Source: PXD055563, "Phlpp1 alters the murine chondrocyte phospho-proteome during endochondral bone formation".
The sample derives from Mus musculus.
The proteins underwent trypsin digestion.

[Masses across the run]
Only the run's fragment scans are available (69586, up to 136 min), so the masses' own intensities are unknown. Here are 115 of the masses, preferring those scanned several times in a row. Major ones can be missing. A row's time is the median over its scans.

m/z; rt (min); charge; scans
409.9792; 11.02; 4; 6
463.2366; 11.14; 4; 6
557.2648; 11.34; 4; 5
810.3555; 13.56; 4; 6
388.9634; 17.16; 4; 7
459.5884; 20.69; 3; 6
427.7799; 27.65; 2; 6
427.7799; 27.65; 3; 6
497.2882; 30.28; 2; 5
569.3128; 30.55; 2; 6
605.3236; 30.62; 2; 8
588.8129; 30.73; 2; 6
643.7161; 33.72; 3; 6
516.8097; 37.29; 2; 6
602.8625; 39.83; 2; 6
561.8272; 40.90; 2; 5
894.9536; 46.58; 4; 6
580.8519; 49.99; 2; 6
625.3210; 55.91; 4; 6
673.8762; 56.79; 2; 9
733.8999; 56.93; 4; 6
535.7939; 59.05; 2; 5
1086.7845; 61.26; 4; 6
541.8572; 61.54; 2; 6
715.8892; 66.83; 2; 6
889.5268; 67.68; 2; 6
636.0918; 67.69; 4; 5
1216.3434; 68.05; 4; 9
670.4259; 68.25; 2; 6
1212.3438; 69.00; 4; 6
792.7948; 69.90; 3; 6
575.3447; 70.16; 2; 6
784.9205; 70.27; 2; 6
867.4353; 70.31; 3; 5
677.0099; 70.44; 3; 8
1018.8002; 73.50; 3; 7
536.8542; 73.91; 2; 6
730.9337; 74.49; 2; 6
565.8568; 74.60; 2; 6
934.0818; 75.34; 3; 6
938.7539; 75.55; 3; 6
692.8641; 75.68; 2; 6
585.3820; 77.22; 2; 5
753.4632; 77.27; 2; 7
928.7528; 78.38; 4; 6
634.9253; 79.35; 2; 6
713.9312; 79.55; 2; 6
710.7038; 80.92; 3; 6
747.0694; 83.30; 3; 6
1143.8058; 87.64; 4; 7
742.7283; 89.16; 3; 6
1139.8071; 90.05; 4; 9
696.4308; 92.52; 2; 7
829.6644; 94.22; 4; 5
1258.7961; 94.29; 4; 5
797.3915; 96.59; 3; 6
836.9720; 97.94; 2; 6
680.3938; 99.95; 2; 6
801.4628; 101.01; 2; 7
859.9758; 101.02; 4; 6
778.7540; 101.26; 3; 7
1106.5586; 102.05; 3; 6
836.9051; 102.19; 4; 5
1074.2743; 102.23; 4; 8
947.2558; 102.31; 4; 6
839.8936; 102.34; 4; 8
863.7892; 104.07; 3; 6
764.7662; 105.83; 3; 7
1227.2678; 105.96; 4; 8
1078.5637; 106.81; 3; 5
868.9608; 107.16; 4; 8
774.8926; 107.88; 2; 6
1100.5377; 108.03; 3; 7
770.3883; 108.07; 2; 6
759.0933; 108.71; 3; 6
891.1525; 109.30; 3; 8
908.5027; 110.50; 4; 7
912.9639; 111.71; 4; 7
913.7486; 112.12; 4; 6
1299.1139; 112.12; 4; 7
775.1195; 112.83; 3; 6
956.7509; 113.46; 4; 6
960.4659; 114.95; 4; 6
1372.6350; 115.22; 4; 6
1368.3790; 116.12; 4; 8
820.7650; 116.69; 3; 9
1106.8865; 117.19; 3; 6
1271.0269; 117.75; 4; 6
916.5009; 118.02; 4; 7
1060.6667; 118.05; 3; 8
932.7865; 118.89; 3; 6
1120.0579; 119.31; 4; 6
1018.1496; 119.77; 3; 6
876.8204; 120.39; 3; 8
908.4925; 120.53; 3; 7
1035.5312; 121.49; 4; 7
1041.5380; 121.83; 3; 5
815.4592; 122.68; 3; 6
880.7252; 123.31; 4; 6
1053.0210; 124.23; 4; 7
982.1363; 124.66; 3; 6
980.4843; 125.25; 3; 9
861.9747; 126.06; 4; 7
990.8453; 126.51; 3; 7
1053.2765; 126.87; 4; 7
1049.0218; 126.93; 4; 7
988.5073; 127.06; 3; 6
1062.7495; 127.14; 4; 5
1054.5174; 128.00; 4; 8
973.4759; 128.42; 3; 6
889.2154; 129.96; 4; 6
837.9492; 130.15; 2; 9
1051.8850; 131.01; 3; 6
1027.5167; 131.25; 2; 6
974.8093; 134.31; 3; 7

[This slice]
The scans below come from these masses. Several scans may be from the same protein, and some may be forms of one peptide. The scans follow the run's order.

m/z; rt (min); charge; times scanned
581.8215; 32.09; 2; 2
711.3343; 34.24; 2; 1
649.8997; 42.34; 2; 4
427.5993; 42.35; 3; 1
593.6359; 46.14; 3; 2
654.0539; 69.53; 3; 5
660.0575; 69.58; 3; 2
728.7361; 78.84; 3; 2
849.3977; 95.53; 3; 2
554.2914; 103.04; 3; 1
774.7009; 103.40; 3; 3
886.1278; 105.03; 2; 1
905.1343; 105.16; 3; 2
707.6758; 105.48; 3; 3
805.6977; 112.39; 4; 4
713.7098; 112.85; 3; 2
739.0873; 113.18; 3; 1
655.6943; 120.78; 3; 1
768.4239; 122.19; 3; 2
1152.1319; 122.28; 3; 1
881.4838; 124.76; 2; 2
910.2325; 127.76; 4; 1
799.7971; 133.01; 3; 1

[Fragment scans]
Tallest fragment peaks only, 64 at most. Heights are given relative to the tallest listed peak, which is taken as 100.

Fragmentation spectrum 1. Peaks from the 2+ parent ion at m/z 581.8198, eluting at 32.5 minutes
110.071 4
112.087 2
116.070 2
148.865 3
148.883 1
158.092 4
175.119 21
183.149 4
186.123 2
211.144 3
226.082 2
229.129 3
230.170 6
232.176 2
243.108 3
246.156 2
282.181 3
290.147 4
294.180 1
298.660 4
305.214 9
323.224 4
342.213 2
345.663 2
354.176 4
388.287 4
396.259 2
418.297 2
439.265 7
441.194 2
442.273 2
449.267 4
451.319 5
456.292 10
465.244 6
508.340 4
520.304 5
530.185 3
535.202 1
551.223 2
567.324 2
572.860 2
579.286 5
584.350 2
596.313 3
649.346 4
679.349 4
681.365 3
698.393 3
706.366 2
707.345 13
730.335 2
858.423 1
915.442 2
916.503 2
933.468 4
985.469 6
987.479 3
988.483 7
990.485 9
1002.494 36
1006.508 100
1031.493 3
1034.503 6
Top hit: [+304.2071]-C[+57.0215]NQPLAR (near certain)
Peak annotations:
112.087	imm(R-NH3)
158.092	y1-NH3
175.119	y1
229.129	y2-NH3
246.156	y2
282.181	int PLA
305.214	tag ion
342.213	y3-NH3
439.265	y4-NH3
456.292	y4
465.244	b1
567.324	y5-NH3
579.286	b2
584.350	y5
679.349	a3
681.365	y6-NH3
698.393	y6
707.345	b3

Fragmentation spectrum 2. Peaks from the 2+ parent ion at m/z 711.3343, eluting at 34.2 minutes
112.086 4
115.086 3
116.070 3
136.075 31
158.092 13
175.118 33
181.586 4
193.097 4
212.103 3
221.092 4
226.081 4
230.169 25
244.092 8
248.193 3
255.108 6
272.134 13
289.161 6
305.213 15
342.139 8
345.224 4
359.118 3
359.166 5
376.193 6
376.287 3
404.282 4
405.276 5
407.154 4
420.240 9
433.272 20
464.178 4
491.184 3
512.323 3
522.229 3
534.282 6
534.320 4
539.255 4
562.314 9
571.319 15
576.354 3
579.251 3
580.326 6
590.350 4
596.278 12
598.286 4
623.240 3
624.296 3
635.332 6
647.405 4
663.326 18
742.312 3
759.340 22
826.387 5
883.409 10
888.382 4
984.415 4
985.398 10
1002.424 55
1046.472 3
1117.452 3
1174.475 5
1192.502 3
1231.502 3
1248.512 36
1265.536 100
Top hit: [+304.2071]-DNEYGYSNR (near certain)
Peak annotations:
112.086	imm(R-NH3)
136.075	imm(Y)
158.092	y1-NH3
175.118	y1
193.097	int YG-CO
221.092	int YG
226.081	int NE-H2O
244.092	int NE
272.134	y2-NH3
289.161	y2
305.213	tag ion
359.166	y3-NH3
376.193	y3
407.154	int NEY
420.240	b1
464.178	int NEYG
522.229	y4-NH3
534.282	b2
539.255	y4
579.251	y5-NH3
596.278	y5
635.332	a3
663.326	b3
742.312	y6-NH3
759.340	y6
826.387	b4
883.409	b5
888.382	y7
984.415	y8-H2O
985.398	y8-NH3
1002.424	y8
1046.472	b6

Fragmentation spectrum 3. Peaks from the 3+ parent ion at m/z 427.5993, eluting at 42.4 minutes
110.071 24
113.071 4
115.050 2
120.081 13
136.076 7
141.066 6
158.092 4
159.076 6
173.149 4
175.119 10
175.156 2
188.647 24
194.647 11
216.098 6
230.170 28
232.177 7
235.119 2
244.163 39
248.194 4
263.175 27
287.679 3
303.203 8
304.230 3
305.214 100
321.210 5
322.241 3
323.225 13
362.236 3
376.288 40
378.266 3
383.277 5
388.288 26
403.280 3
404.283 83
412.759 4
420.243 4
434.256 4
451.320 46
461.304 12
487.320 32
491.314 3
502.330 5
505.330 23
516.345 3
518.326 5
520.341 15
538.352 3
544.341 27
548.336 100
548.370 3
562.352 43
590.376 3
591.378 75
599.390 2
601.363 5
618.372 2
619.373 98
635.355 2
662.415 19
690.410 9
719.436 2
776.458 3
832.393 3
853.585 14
Top hit: [+304.2071]-VTGGAAS[-18.0106]K[+304.2071] (very likely)
Peak annotations:
113.071	int AS[-18.0106]-CO
115.050	int GG
141.066	int AS[-18.0106]
159.076	int TG
216.098	int TGG
287.679	y3-NH3++
305.214	tag ion
376.288	a1
404.283	b1
451.320	y1
487.320	b2-H2O
502.330	y2-H2O
505.330	b2
520.341	y2
544.341	b3-H2O
562.352	b3
591.378	y3
601.363	b4-H2O
619.373	b4
662.415	y4
690.410	b5
719.436	y5
776.458	y6

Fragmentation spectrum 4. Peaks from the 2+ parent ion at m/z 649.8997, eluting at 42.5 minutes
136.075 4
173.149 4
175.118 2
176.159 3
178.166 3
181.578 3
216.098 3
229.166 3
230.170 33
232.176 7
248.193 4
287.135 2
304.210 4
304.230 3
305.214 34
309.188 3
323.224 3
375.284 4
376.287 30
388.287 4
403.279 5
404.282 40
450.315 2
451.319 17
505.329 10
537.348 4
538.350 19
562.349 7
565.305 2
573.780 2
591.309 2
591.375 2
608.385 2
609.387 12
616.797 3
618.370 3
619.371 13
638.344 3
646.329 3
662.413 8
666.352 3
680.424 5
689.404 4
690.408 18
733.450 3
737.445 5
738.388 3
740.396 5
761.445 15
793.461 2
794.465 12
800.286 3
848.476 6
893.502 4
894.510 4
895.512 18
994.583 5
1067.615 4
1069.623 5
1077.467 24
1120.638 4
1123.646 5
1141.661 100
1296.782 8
Against scan 3, this peptide measures about 18.01 Da heavier. Shared peaks include that scan's b1, b2, b3, b4, b5 and y1. Moved by the same mass: scan 3's y2 to 538.350, y3 to 609.387, y4 to 680.424, y5 to 737.445, y6 to 794.465.
Top hit: [+304.2071]-VTGGAASK[+304.2071] (near certain)
Peak annotations:
216.098	int TGG
287.135	int TGGA
305.214	tag ion
376.287	a1
404.282	b1
451.319	y1
505.329	b2
538.350	y2
562.349	b3
591.375	y3-H2O
609.387	y3
619.371	b4
662.413	y4-H2O
680.424	y4
690.408	b5
733.450	a6
737.445	y5
761.445	b6
794.465	y6
848.476	b7
895.512	y7

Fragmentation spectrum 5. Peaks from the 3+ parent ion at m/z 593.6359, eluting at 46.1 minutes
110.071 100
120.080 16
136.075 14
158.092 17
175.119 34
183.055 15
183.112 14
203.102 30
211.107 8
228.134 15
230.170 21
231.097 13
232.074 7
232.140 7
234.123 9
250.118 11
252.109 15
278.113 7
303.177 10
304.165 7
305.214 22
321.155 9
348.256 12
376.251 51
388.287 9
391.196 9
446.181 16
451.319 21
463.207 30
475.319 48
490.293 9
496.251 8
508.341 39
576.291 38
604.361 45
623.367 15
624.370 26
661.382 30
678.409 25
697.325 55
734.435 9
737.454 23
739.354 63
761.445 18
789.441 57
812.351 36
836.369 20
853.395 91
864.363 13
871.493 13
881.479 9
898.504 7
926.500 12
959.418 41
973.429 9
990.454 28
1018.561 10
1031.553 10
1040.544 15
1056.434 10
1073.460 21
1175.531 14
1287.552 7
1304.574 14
Top hit: [+304.2071]-AVEGQHNYLC[+57.0215]AGR (near certain)
Peak annotations:
110.071	imm(H)
136.075	imm(Y)
158.092	y1-NH3
175.119	y1
232.074	int C[+57.0215]A
232.140	y2
250.118	int NY-CO
252.109	int HN
278.113	int NY
303.177	y3
305.214	tag ion
348.256	a1
376.251	b1
391.196	int NYL
446.181	y4-NH3
463.207	y4
475.319	b2
576.291	y5
604.361	b3
661.382	b4
739.354	y6
761.445	a5
789.441	b5
836.369	y7-NH3
853.395	y7
898.504	a6
926.500	b6
973.429	y8-NH3
990.454	y8
1040.544	b7
1175.531	y10
1287.552	y11-NH3
1304.574	y11

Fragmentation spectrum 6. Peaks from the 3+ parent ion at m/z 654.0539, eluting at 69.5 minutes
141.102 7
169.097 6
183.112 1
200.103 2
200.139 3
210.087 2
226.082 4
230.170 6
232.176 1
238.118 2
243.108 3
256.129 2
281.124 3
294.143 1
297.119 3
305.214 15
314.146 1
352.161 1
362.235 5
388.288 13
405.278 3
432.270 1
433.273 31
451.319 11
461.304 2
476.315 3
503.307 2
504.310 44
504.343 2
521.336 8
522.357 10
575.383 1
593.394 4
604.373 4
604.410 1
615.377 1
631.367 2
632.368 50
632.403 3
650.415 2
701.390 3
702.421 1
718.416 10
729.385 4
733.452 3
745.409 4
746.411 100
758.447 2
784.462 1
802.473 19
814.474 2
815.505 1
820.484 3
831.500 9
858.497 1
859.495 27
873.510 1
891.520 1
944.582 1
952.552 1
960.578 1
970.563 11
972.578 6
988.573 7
Top hit: [+304.2071]-GAAQNIIPAST[-18.0106]GAAK[+304.2071] (likely); alternatively [+304.2071]-GAAQNIIPAS[-18.0106]TGAAK[+304.2071] (long shot)
The fragments leave the site open.
Peak annotations for the leading candidate:
141.102	int PA-CO
169.097	int PA
200.103	int AQ
238.118	int PAS-H2O
243.108	int QN
256.129	int PAS
305.214	tag ion
314.146	int AQN
362.235	b1
405.278	a2
433.273	b2
451.319	y1
476.315	a3
504.310	b3
504.343	y2-H2O
522.357	y2
575.383	y3-H2O
593.394	y3
604.373	a4
632.368	b4
632.403	y4-H2O
650.415	y4
718.416	a5
729.385	b5-NH3
733.452	y5
746.411	b5
802.473	y6-H2O
820.484	y6
831.500	a6
859.495	b6
873.510	y7-H2O
891.520	y7
944.582	a7
970.563	y8-H2O
972.578	b7
988.573	y8

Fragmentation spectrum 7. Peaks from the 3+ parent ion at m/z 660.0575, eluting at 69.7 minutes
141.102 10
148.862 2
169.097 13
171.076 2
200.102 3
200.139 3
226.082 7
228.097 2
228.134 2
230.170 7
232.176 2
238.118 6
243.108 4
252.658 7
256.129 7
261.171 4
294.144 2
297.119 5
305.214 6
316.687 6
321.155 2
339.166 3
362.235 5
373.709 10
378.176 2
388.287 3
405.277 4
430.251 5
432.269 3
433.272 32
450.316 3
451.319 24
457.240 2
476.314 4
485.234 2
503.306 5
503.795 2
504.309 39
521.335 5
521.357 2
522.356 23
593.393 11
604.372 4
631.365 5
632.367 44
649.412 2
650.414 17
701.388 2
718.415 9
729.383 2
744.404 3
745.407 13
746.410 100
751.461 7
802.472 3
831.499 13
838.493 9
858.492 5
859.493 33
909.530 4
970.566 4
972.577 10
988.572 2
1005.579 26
Top hit: [+304.2071]-GAAQNIIPASTGAAK[+304.2071] (near certain)
Peak annotations:
141.102	int PA-CO
169.097	int PA
200.102	int AQ
200.139	int NI-CO
228.134	int NI
238.118	int PAS-H2O
243.108	int QN
256.129	int PAS
305.214	tag ion
362.235	b1
405.277	a2
433.272	b2
451.319	y1
476.314	a3
485.234	int PASTGA
503.795	y8++
504.309	b3
522.356	y2
593.393	y3
604.372	a4
632.367	b4
650.414	y4
718.415	a5
729.383	b5-NH3
746.410	b5
751.461	y5
831.499	a6
838.493	y6
859.493	b6
909.530	y7
972.577	b7
988.572	y8-H2O

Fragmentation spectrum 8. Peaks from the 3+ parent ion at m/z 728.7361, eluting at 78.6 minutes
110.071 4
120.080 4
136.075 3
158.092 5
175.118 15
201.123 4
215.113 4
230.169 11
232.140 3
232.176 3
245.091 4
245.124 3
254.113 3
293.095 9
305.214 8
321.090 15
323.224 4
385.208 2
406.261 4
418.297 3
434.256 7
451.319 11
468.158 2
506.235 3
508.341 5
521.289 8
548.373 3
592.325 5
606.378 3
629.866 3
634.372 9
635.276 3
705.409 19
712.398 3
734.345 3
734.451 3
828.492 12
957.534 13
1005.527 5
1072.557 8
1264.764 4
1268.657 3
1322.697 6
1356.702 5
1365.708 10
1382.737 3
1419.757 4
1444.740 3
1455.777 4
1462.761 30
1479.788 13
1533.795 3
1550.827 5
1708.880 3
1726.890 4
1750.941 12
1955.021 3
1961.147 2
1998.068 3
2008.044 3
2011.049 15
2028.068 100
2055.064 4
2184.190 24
Top hit: [+304.2071]-ESLAPPGRDEVPSSLLGR (near certain)
Peak annotations:
158.092	y1-NH3
175.118	y1
201.123	int SL
215.113	y2-NH3
232.140	y2
305.214	tag ion
385.208	int PSSL
406.261	a1
434.256	b1
521.289	b2
606.378	a3
634.372	b3
705.409	b4
712.398	y7-NH3
828.492	y8
957.534	y9
1072.557	y10
1268.657	y12-NH3
1356.702	b10
1365.708	y13-NH3
1382.737	y13
1455.777	b11
1462.761	y14-NH3
1479.788	y14
1533.795	y15-NH3
1550.827	y15
1708.880	b14-H2O
1726.890	b14
1750.941	y17
2184.190	parent

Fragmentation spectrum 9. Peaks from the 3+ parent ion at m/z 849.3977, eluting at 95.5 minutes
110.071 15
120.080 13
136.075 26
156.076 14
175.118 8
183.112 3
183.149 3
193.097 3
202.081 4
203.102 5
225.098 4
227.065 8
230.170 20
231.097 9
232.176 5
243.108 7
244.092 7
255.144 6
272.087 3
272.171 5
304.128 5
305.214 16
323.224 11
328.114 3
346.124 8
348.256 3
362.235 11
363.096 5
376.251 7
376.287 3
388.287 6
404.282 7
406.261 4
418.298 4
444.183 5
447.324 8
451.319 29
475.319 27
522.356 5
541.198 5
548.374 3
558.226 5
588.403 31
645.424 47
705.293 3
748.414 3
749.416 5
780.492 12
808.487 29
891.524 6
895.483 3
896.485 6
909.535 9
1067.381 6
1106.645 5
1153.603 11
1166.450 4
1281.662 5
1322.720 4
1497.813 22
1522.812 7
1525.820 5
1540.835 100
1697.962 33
Top hit: [+304.2071]-GILGYTEDQVVSC[+57.0215]DFNSNSH (near certain)
Peak annotations:
110.071	imm(H)
120.080	imm(F)
136.075	imm(Y)
156.076	y1
202.081	int NS
203.102	int TE-CO
225.098	y2-H2O
231.097	int TE
243.108	y2
244.092	int DQ
305.214	tag ion
328.114	int TED-H2O
346.124	int TED
362.235	b1
363.096	int SC[+57.0215]D
444.183	y4
447.324	a2
475.319	b2
541.198	y5-NH3
558.226	y5
588.403	b3
645.424	b4
705.293	y6
780.492	a5
808.487	b5
891.524	b6-H2O
909.535	b6
1067.381	y9
1153.603	b8
1166.450	y10
1281.662	b9

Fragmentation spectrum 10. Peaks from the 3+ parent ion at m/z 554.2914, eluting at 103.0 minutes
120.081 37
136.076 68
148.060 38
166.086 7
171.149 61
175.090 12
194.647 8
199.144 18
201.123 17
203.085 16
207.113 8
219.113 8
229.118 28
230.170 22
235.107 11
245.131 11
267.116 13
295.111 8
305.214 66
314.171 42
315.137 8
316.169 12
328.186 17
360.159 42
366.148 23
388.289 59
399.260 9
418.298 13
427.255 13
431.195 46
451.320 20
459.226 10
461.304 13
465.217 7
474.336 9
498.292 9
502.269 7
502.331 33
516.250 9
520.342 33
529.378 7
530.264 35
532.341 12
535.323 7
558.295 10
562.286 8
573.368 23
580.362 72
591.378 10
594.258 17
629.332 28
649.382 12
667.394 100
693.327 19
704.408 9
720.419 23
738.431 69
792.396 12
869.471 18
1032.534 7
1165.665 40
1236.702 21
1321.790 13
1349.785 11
Top hit: VVDLMAYMASK[+304.2071]E (near certain)
Peak annotations:
136.076	imm(Y)
148.060	y1
171.149	a2
175.090	int MA-CO
199.144	b2
201.123	int DL-CO
203.085	int MA
207.113	int AY-CO
229.118	int DL
235.107	int AY
245.131	int LM
267.116	int YM-CO
295.111	int YM
305.214	tag ion
314.171	b3
316.169	int LMA
328.186	int VDL
360.159	int DLM
366.148	int MAY
399.260	a4
427.255	b4
431.195	int DLMA
459.226	int VDLM
502.331	int SK[+304.2071]-H2O
520.342	int SK[+304.2071]
558.295	b5
573.368	int ASK[+304.2071]-H2O
580.362	y2
591.378	int ASK[+304.2071]
629.332	b6
649.382	y3-H2O
667.394	y3
720.419	y4-H2O
738.431	y4
792.396	b7
869.471	y5
1032.534	y6

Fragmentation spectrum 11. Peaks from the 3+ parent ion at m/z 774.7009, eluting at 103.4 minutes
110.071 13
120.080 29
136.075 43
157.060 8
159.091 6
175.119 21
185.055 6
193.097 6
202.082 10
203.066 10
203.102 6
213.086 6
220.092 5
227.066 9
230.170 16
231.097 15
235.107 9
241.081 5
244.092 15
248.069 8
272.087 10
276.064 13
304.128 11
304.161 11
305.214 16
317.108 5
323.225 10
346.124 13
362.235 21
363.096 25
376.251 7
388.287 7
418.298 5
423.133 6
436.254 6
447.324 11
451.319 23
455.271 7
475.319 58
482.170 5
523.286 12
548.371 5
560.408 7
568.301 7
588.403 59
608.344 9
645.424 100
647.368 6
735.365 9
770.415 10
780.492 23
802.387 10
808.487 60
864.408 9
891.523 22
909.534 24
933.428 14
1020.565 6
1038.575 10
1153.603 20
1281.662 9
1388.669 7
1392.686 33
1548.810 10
Compared with scan 9, this peptide measures about 224.09 Da lighter. Shared peaks include that scan's b1, b2, b3, b4, b5, b6, b8 and b9. Shifted by that mass: that scan's y4 to 220.092 (y2 here).
Top hit: [+304.2071]-GILGYTEDQVVSC[+57.0215]DFNSN (near certain)
Peak annotations:
120.080	imm(F)
136.075	imm(Y)
202.082	y2-H2O
203.066	y2-NH3
203.102	int TE-CO
213.086	int TE-H2O
220.092	y2
231.097	int TE
244.092	int DQ
248.069	int SC[+57.0215]
276.064	int C[+57.0215]D
305.214	tag ion
317.108	y3-NH3
346.124	int TED
362.235	b1
363.096	int SC[+57.0215]D
423.133	int C[+57.0215]DF
447.324	a2
475.319	b2
560.408	a3
588.403	b3
645.424	b4
780.492	a5
808.487	b5
891.523	b6-H2O
909.534	b6
1020.565	b7-H2O
1038.575	b7
1153.603	b8
1281.662	b9
1548.810	b12-H2O

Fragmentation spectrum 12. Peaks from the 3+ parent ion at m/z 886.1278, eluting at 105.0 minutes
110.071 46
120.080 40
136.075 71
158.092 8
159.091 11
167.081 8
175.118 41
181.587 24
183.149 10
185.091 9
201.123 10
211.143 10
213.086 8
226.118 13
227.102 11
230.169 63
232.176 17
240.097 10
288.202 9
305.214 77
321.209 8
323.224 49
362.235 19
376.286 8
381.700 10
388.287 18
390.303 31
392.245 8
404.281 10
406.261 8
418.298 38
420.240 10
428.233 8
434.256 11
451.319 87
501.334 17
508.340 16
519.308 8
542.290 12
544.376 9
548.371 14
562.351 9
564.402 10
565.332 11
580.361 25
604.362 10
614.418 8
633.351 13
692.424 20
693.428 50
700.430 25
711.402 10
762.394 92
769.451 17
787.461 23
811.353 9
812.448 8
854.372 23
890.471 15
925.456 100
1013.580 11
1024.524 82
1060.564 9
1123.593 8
Top hit: [+304.2071]-EAGAEYVVESTGVFTTMEK[+304.2071] (near certain)
Peak annotations:
120.080	imm(F)
136.075	imm(Y)
305.214	tag ion
406.261	a1
434.256	b1
451.319	y1
562.351	y2-H2O
580.361	y2
633.351	b4
711.402	y3
762.394	b5
812.448	y4
925.456	b6
1024.524	b7
1060.564	y6
1123.593	b8

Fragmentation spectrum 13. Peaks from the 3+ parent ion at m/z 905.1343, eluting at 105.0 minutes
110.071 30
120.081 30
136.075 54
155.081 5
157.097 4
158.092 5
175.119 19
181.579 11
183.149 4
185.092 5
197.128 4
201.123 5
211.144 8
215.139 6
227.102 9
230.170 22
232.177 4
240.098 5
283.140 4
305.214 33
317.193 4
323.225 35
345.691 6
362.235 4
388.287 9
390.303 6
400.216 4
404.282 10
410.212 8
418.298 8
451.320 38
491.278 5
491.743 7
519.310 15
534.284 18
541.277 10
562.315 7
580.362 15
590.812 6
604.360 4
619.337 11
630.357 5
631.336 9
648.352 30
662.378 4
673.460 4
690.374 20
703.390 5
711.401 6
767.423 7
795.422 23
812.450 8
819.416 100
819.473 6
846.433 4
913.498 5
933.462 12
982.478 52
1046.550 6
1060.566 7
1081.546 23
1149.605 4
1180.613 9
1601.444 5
Relative to scan 12, the neutral mass is about 57.02 Da heavier. The peaks in common include scan 12's y1, y2, y3, y4 and y6. Moved by the same mass: that scan's b1 to 491.278 (b2 here), b4 to 690.374 (b5 here), b5 to 819.416 (b6 here), b6 to 982.478 (b7 here), b7 to 1081.546 (b8 here).
Top hit: [+304.2071]-GEAGAEYVVESTGVFTTMEK[+304.2071] (near certain)
Peak annotations:
120.081	imm(F)
136.075	imm(Y)
157.097	int GV
305.214	tag ion
362.235	b1
451.320	y1
491.278	b2
562.315	b3
580.362	y2
619.337	b4
662.378	a5
690.374	b5
711.401	y3
795.422	y4-NH3
812.450	y4
819.416	b6
913.498	y5
982.478	b7
1060.566	y6
1081.546	b8
1180.613	b9

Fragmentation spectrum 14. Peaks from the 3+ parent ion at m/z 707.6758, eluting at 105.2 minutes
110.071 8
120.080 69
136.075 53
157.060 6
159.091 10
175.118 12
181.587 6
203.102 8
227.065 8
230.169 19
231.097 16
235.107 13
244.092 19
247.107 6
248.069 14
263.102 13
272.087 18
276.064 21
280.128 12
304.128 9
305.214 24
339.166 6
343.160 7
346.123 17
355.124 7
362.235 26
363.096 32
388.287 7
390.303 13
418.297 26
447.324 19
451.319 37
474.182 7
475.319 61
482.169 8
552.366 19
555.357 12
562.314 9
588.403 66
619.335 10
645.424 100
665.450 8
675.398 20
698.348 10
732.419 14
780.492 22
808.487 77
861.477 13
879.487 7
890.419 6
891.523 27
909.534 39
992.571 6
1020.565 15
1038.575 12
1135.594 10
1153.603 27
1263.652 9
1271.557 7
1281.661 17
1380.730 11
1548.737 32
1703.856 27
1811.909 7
Against scan 11, this peptide measures about 201.08 Da lighter. The peaks in common include that scan's b2, b3, b4, b5, b6, b7, b8 and b9.
Top hit: [+304.2071]-GILGYTEDQVVSC[+57.0215]DFN (near certain)
Peak annotations:
120.080	imm(F)
136.075	imm(Y)
203.102	int TE-CO
231.097	int TE
244.092	int DQ
248.069	int SC[+57.0215]
263.102	y2-NH3
276.064	int C[+57.0215]D
280.128	y2
305.214	tag ion
343.160	int DQV
346.123	int TED
362.235	b1
363.096	int SC[+57.0215]D
447.324	a2
474.182	int TEDQ
475.319	b2
588.403	b3
645.424	b4
780.492	a5
808.487	b5
891.523	b6-H2O
909.534	b6
1020.565	b7-H2O
1038.575	b7
1135.594	b8-H2O
1153.603	b8
1263.652	b9-H2O
1281.661	b9
1380.730	b10

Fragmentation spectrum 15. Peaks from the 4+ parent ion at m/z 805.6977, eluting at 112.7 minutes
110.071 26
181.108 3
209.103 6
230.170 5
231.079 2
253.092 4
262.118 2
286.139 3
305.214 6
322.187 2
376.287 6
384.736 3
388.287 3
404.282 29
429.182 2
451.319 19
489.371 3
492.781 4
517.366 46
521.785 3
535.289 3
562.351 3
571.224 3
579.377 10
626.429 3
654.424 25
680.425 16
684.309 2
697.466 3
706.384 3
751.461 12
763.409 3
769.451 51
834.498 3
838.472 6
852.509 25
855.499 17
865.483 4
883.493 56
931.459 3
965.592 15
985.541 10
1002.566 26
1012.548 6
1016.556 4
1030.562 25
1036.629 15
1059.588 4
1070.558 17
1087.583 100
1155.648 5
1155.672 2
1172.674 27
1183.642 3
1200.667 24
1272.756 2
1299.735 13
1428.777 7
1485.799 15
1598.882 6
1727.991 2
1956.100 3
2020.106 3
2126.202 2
Top hit: [+304.2071]-VIHDNFGIVEGLM[+15.9949]TTVHAITATQK[+304.2071] (near certain)
Peak annotations:
110.071	imm(H)
181.108	int HA-CO
209.103	int HA
253.092	int HD
262.118	int NF
286.139	int VEG
305.214	tag ion
322.187	int HAI
376.287	a1
404.282	b1
451.319	y1
489.371	a2
517.366	b2
535.289	b7-H2O++
562.351	y2-NH3
579.377	y2
626.429	a3
654.424	b3
680.425	y3
706.384	b10-NH3++
751.461	y4
769.451	b4
834.498	y5-H2O
852.509	y5
855.499	a5
865.483	b5-H2O
883.493	b5
965.592	y6
1002.566	a6
1012.548	b6-H2O
1030.562	b6
1036.629	y7
1059.588	a7
1070.558	b7-NH3
1087.583	b7
1155.672	y8-H2O
1172.674	a8
1183.642	b8-NH3
1200.667	b8
1272.756	y9
1299.735	b9
1428.777	b10
1485.799	b11
1598.882	b12
1727.991	y14-CH4SO
1956.100	y16-CH4SO
2020.106	y16
2126.202	y18-CH4SO

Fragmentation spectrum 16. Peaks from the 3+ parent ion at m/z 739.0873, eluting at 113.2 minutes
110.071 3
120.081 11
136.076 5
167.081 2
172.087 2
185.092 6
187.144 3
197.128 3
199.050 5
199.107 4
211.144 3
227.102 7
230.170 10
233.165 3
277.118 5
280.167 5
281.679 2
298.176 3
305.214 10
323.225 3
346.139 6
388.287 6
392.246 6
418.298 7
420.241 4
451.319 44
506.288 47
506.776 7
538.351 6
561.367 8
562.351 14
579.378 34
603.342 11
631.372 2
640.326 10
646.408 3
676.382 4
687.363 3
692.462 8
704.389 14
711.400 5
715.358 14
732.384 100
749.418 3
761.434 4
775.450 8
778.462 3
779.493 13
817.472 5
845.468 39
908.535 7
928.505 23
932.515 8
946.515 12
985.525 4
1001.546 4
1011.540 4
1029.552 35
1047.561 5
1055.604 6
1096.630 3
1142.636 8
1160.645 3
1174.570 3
Top hit: [+304.2071]-SNPELTTLFESIQK[+304.2071] (near certain)
Peak annotations:
120.081	imm(F)
199.107	int PE-CO
227.102	int PE
277.118	int FE
281.679	y2-NH3++
305.214	tag ion
392.246	b1
451.319	y1
506.288	b2
561.367	y2-H2O
562.351	y2-NH3
579.378	y2
603.342	b3
692.462	y3
704.389	a4
715.358	b4-NH3
732.384	b4
779.493	y4
817.472	a5
845.468	b5
908.535	y5
928.505	b6-H2O
946.515	b6
1029.552	b7-H2O
1047.561	b7
1055.604	y6
1142.636	b8-H2O
1160.645	b8

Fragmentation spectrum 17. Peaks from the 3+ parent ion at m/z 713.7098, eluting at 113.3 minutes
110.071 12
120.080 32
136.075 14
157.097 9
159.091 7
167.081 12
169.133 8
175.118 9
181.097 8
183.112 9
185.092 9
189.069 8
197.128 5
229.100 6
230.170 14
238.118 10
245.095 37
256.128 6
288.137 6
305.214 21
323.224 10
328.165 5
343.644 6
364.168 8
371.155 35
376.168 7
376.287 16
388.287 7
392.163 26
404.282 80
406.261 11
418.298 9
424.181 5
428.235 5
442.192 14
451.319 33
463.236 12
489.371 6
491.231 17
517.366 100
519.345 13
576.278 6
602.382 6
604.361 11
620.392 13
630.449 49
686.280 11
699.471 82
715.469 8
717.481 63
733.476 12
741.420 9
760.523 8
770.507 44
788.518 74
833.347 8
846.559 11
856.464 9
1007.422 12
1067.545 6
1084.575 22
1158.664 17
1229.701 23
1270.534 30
Top hit: [+304.2071]-VIISAPSADAPMFVM[+15.9949]GVN (toss-up); alternatively [+304.2071]-VIISAPSADAPM[+15.9949]FVMGVN (long shot); alternatively [+304.2071]-VIISAPSADAP[+15.9949]MFVMGVN (long shot)
The fragments leave the site open.
Peak annotations for the leading candidate:
120.080	imm(F)
157.097	int GV
167.081	int PS-H2O
185.092	int PS
229.100	int PM
238.118	int SAP-H2O
256.128	int SAP
305.214	tag ion
371.155	int PSAD
376.168	int PMF
376.287	a1
404.282	b1
442.192	int PSADA
489.371	a2
517.366	b2
630.449	b3
699.471	b4-H2O
717.481	b4
760.523	a5
770.507	b5-H2O
788.518	b5
1158.664	b9
1229.701	b10

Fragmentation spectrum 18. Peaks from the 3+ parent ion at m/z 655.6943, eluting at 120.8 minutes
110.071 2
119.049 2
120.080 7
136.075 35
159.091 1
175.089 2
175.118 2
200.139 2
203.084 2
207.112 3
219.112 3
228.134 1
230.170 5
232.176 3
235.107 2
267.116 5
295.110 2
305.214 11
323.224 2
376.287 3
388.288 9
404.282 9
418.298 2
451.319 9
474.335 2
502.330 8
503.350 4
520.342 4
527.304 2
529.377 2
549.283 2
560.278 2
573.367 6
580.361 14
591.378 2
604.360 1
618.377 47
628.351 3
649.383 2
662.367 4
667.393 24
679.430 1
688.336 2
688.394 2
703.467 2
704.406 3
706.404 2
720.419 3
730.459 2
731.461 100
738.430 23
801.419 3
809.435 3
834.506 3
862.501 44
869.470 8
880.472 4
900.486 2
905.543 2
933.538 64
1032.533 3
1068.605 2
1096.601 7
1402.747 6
Against scan 10, the neutral mass is about 304.21 Da heavier. Shared peaks include scan 10's y2, y3, y4, y5 and y6. Moved by the same mass: scan 10's b2 to 503.350, b3 to 618.377, b4 to 731.461, b5 to 862.501, b6 to 933.538.
Top hit: [+304.2071]-VVDLMAYMASK[+304.2071]E (near certain)
Peak annotations:
136.075	imm(Y)
175.089	int MA-CO
203.084	int MA
207.112	int AY-CO
235.107	int AY
267.116	int YM-CO
295.110	int YM
305.214	tag ion
376.287	a1
404.282	b1
502.330	int SK[+304.2071]-H2O
503.350	b2
520.342	int SK[+304.2071]
573.367	int ASK[+304.2071]-H2O
580.361	y2
591.378	int ASK[+304.2071]
618.377	b3
649.383	y3-H2O
667.393	y3
703.467	a4
720.419	y4-H2O
731.461	b4
738.430	y4
834.506	a5
862.501	b5
869.470	y5
905.543	a6
933.538	b6
1032.533	y6
1068.605	a7
1096.601	b7

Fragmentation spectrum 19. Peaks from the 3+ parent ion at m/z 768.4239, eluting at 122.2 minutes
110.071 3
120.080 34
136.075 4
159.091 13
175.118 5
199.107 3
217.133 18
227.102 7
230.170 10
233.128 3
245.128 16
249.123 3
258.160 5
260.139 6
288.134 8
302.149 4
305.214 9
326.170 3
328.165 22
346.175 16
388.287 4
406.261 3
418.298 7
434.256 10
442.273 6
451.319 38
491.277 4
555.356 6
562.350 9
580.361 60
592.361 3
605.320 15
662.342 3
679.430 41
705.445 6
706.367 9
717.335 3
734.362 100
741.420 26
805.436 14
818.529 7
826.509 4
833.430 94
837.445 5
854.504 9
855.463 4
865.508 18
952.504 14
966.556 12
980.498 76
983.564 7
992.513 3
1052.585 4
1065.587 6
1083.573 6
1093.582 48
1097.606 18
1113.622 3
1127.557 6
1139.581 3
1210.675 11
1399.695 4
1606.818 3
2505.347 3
Top hit: [+304.2071]-EGNEVFLPFTWVEK[+304.2071] (near certain)
Peak annotations:
120.080	imm(F)
159.091	imm(W)
217.133	int PF-CO
245.128	int PF
249.123	int FT
260.139	int TW-CO
288.134	int TW
305.214	tag ion
328.165	int PFT-H2O
346.175	int PFT
406.261	a1
434.256	b1
451.319	y1
491.277	b2
562.350	y2-H2O
580.361	y2
605.320	b3
679.430	y3
706.367	a4
717.335	b4-NH3
734.362	b4
805.436	a5
833.430	b5
865.508	y4
952.504	a6
966.556	y5
980.498	b6
1065.587	a7
1093.582	b7
1113.622	y6
1210.675	y7
1606.818	b11-H2O

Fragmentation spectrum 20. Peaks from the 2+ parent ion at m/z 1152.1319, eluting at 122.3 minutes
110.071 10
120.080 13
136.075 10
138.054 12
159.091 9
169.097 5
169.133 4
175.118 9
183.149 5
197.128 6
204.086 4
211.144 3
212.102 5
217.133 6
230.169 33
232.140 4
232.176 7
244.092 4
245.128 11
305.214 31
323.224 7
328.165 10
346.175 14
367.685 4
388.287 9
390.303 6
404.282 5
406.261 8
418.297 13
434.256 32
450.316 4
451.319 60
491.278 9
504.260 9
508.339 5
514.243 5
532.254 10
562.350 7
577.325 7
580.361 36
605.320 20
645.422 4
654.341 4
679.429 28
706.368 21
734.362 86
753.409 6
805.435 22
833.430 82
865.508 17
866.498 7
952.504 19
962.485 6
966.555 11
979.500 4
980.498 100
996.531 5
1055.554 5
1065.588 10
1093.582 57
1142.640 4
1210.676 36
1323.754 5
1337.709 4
Same neutral mass as scan 19, at another charge and at about the same time. The peaks in common include scan 19's b6, b7, y1, y2, y3, y4, y5 and y7.
Top hit: [+304.2071]-EGNEVFLPFTWVEK[+304.2071] (near certain)
Peak annotations:
120.080	imm(F)
159.091	imm(W)
183.149	int LP-CO
211.144	int LP
217.133	int PF-CO
244.092	int NE
245.128	int PF
305.214	tag ion
328.165	int PFT-H2O
346.175	int PFT
406.261	a1
434.256	b1
451.319	y1
491.278	b2
532.254	int PFTW
562.350	y2-H2O
577.325	a3
580.361	y2
605.320	b3
679.429	y3
706.368	a4
734.362	b4
805.435	a5
833.430	b5
865.508	y4
952.504	a6
962.485	b6-H2O
966.555	y5
980.498	b6
1065.588	a7
1093.582	b7
1210.676	y7
1323.754	y8
1337.709	b9

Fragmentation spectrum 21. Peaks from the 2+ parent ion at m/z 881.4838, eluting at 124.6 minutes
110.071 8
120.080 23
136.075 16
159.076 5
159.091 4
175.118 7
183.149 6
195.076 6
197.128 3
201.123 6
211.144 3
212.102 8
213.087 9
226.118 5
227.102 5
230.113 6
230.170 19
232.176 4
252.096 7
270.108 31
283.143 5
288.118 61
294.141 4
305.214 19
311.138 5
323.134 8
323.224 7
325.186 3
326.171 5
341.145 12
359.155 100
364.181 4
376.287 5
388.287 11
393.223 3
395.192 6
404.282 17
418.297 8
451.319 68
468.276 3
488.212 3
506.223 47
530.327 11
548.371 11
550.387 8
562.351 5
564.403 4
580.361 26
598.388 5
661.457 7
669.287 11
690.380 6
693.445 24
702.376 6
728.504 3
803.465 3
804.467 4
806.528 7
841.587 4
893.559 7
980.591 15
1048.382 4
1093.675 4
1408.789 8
Top hit: [+42.0106]-STGAFYISSLLEK[+304.2071] (near certain)
Peak annotations:
120.080	imm(F)
136.075	imm(Y)
159.076	int TG
201.123	int IS
212.102	int TGA-H2O
213.087	b2-H2O
230.113	int TGA
270.108	b3-H2O
283.143	int FY-CO
288.118	b3
305.214	tag ion
311.138	int FY
341.145	b4-H2O
359.155	b4
451.319	y1
488.212	b5-H2O
506.223	b5
562.351	y2-H2O
580.361	y2
669.287	b6
693.445	y3
806.528	y4
893.559	y5
980.591	y6
1093.675	y7

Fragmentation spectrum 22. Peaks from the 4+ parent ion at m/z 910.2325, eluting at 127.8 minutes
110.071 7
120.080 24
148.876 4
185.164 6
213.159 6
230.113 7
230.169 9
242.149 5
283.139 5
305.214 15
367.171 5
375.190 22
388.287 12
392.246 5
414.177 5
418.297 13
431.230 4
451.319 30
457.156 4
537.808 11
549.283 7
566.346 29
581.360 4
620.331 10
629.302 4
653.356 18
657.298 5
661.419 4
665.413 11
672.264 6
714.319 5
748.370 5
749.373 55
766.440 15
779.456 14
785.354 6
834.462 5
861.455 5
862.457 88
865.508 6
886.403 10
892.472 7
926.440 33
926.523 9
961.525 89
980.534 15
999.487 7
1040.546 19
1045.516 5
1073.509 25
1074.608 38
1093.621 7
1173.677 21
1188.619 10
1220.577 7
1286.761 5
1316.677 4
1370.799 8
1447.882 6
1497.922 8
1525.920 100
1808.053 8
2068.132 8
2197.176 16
Top hit: [+304.2071]-SFNIVDIK[+304.2071]PANMEELTEVITAAEFHPN (near certain)
Peak annotations:
110.071	imm(H)
120.080	imm(F)
230.113	y2
283.139	int PAN
305.214	tag ion
367.171	y3
392.246	b1
414.177	int EFH
653.356	b3
661.419	int DIK[+304.2071]
672.264	int PANMEE
714.319	y6
766.440	b4
785.354	y7
865.508	b5
886.403	y8
980.534	b6
999.487	y9
1093.621	b7
1497.922	a8
1525.920	b8
1808.053	b11
2068.132	b13
2197.176	b14

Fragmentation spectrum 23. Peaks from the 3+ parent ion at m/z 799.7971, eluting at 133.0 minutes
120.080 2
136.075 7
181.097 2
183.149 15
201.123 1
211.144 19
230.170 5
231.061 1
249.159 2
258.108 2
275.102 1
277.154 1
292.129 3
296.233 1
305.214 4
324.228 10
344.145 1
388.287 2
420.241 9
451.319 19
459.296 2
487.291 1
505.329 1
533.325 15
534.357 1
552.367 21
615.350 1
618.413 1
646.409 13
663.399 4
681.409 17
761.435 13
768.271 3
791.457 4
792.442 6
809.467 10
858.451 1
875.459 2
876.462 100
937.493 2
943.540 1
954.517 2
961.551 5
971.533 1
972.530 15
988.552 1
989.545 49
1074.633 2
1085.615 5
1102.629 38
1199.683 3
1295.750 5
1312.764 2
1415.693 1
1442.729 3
Top hit: [+304.2071]-DLLDDILPLLYQETK[+304.2071] (near certain)
Peak annotations:
136.075	imm(Y)
183.149	int LP-CO
211.144	int LP
231.061	int DD
249.159	int LY-CO
258.108	int QE
277.154	int LY
292.129	int YQ
305.214	tag ion
324.228	int ILP
344.145	int LDD
420.241	b1
451.319	y1
487.291	int PLLY
505.329	a2
533.325	b2
534.357	y2-H2O
552.367	y2
615.350	int PLLYQ
618.413	a3
646.409	b3
663.399	y3-H2O
681.409	y3
761.435	b4
791.457	y4-H2O
792.442	y4-NH3
809.467	y4
858.451	b5-H2O
876.462	b5
954.517	y5-H2O
961.551	a6
971.533	b6-H2O
972.530	y5
989.545	b6
1074.633	a7
1085.615	y6
1102.629	b7
1199.683	b8
1295.750	y8
1312.764	b9

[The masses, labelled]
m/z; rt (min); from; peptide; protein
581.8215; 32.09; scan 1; [+304.2071]-C[+57.0215]NQPLAR; Zyx
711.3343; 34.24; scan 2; [+304.2071]-DNEYGYSNR; Gapdh (or a close relative)
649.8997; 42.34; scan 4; [+304.2071]-VTGGAASK[+304.2071]; Rpl35
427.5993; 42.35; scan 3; [+304.2071]-VTGGAAS[-18.0106]K[+304.2071]; Rpl35
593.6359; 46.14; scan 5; [+304.2071]-AVEGQHNYLC[+57.0215]AGR; Nr3c1
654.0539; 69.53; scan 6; [+304.2071]-GAAQNIIPAST[-18.0106]GAAK[+304.2071] (site uncertain); Gapdh
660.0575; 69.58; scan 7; [+304.2071]-GAAQNIIPASTGAAK[+304.2071]; Gapdh
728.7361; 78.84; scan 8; [+304.2071]-ESLAPPGRDEVPSSLLGR; Nr3c1
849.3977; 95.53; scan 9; [+304.2071]-GILGYTEDQVVSC[+57.0215]DFNSNSH; Gapdh
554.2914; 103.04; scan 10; VVDLMAYMASK[+304.2071]E; Gapdh
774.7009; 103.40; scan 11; [+304.2071]-GILGYTEDQVVSC[+57.0215]DFNSN; Gapdh
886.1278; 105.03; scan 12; [+304.2071]-EAGAEYVVESTGVFTTMEK[+304.2071]; Gapdh
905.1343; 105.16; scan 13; [+304.2071]-GEAGAEYVVESTGVFTTMEK[+304.2071]; Gapdh
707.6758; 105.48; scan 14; [+304.2071]-GILGYTEDQVVSC[+57.0215]DFN; Gapdh
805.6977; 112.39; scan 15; [+304.2071]-VIHDNFGIVEGLM[+15.9949]TTVHAITATQK[+304.2071]; Gapdh
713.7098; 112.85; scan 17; [+304.2071]-VIISAPSADAPMFVM[+15.9949]GVN (site uncertain); Gapdh
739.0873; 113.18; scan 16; [+304.2071]-SNPELTTLFESIQK[+304.2071]; Cand2
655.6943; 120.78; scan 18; [+304.2071]-VVDLMAYMASK[+304.2071]E; Gapdh
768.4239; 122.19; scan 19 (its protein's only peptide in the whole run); [+304.2071]-EGNEVFLPFTWVEK[+304.2071]; Glce (rests on one peptide)
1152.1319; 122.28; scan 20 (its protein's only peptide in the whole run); [+304.2071]-EGNEVFLPFTWVEK[+304.2071]; Glce (rests on one peptide)
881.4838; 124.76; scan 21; [+42.0106]-STGAFYISSLLEK[+304.2071]; Cand2
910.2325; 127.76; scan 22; [+304.2071]-SFNIVDIK[+304.2071]PANMEELTEVITAAEFHPN; Ppp2r2a
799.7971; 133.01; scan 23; [+304.2071]-DLLDDILPLLYQETK[+304.2071]; Cand2

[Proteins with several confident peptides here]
- Scans 2, 6, 7, 9, 10, 11, 12, 13, 14, 15, 17 and 18: 10 peptides of Glyceraldehyde-3-phosphate dehydrogenase (Gapdh, P16858). These scans cover residues 86-105, 117-134, 161-184, 199-213, 270-289 and 313-333 of its 333 residues. 1 of the peptides could also come from a close relative.
- Scans 5 and 8: 2 peptides of Glucocorticoid receptor (Nr3c1, P06537). These scans cover residues 5-22 and 464-476 of its 792 residues.
- Scans 16, 21 and 23: 3 peptides of Cullin-associated NEDD8-dissociated protein 2 (Cand2, Q6ZQ73). These scans cover residues 2-14, 1047-1061 and 1208-1221 of its 1235 residues.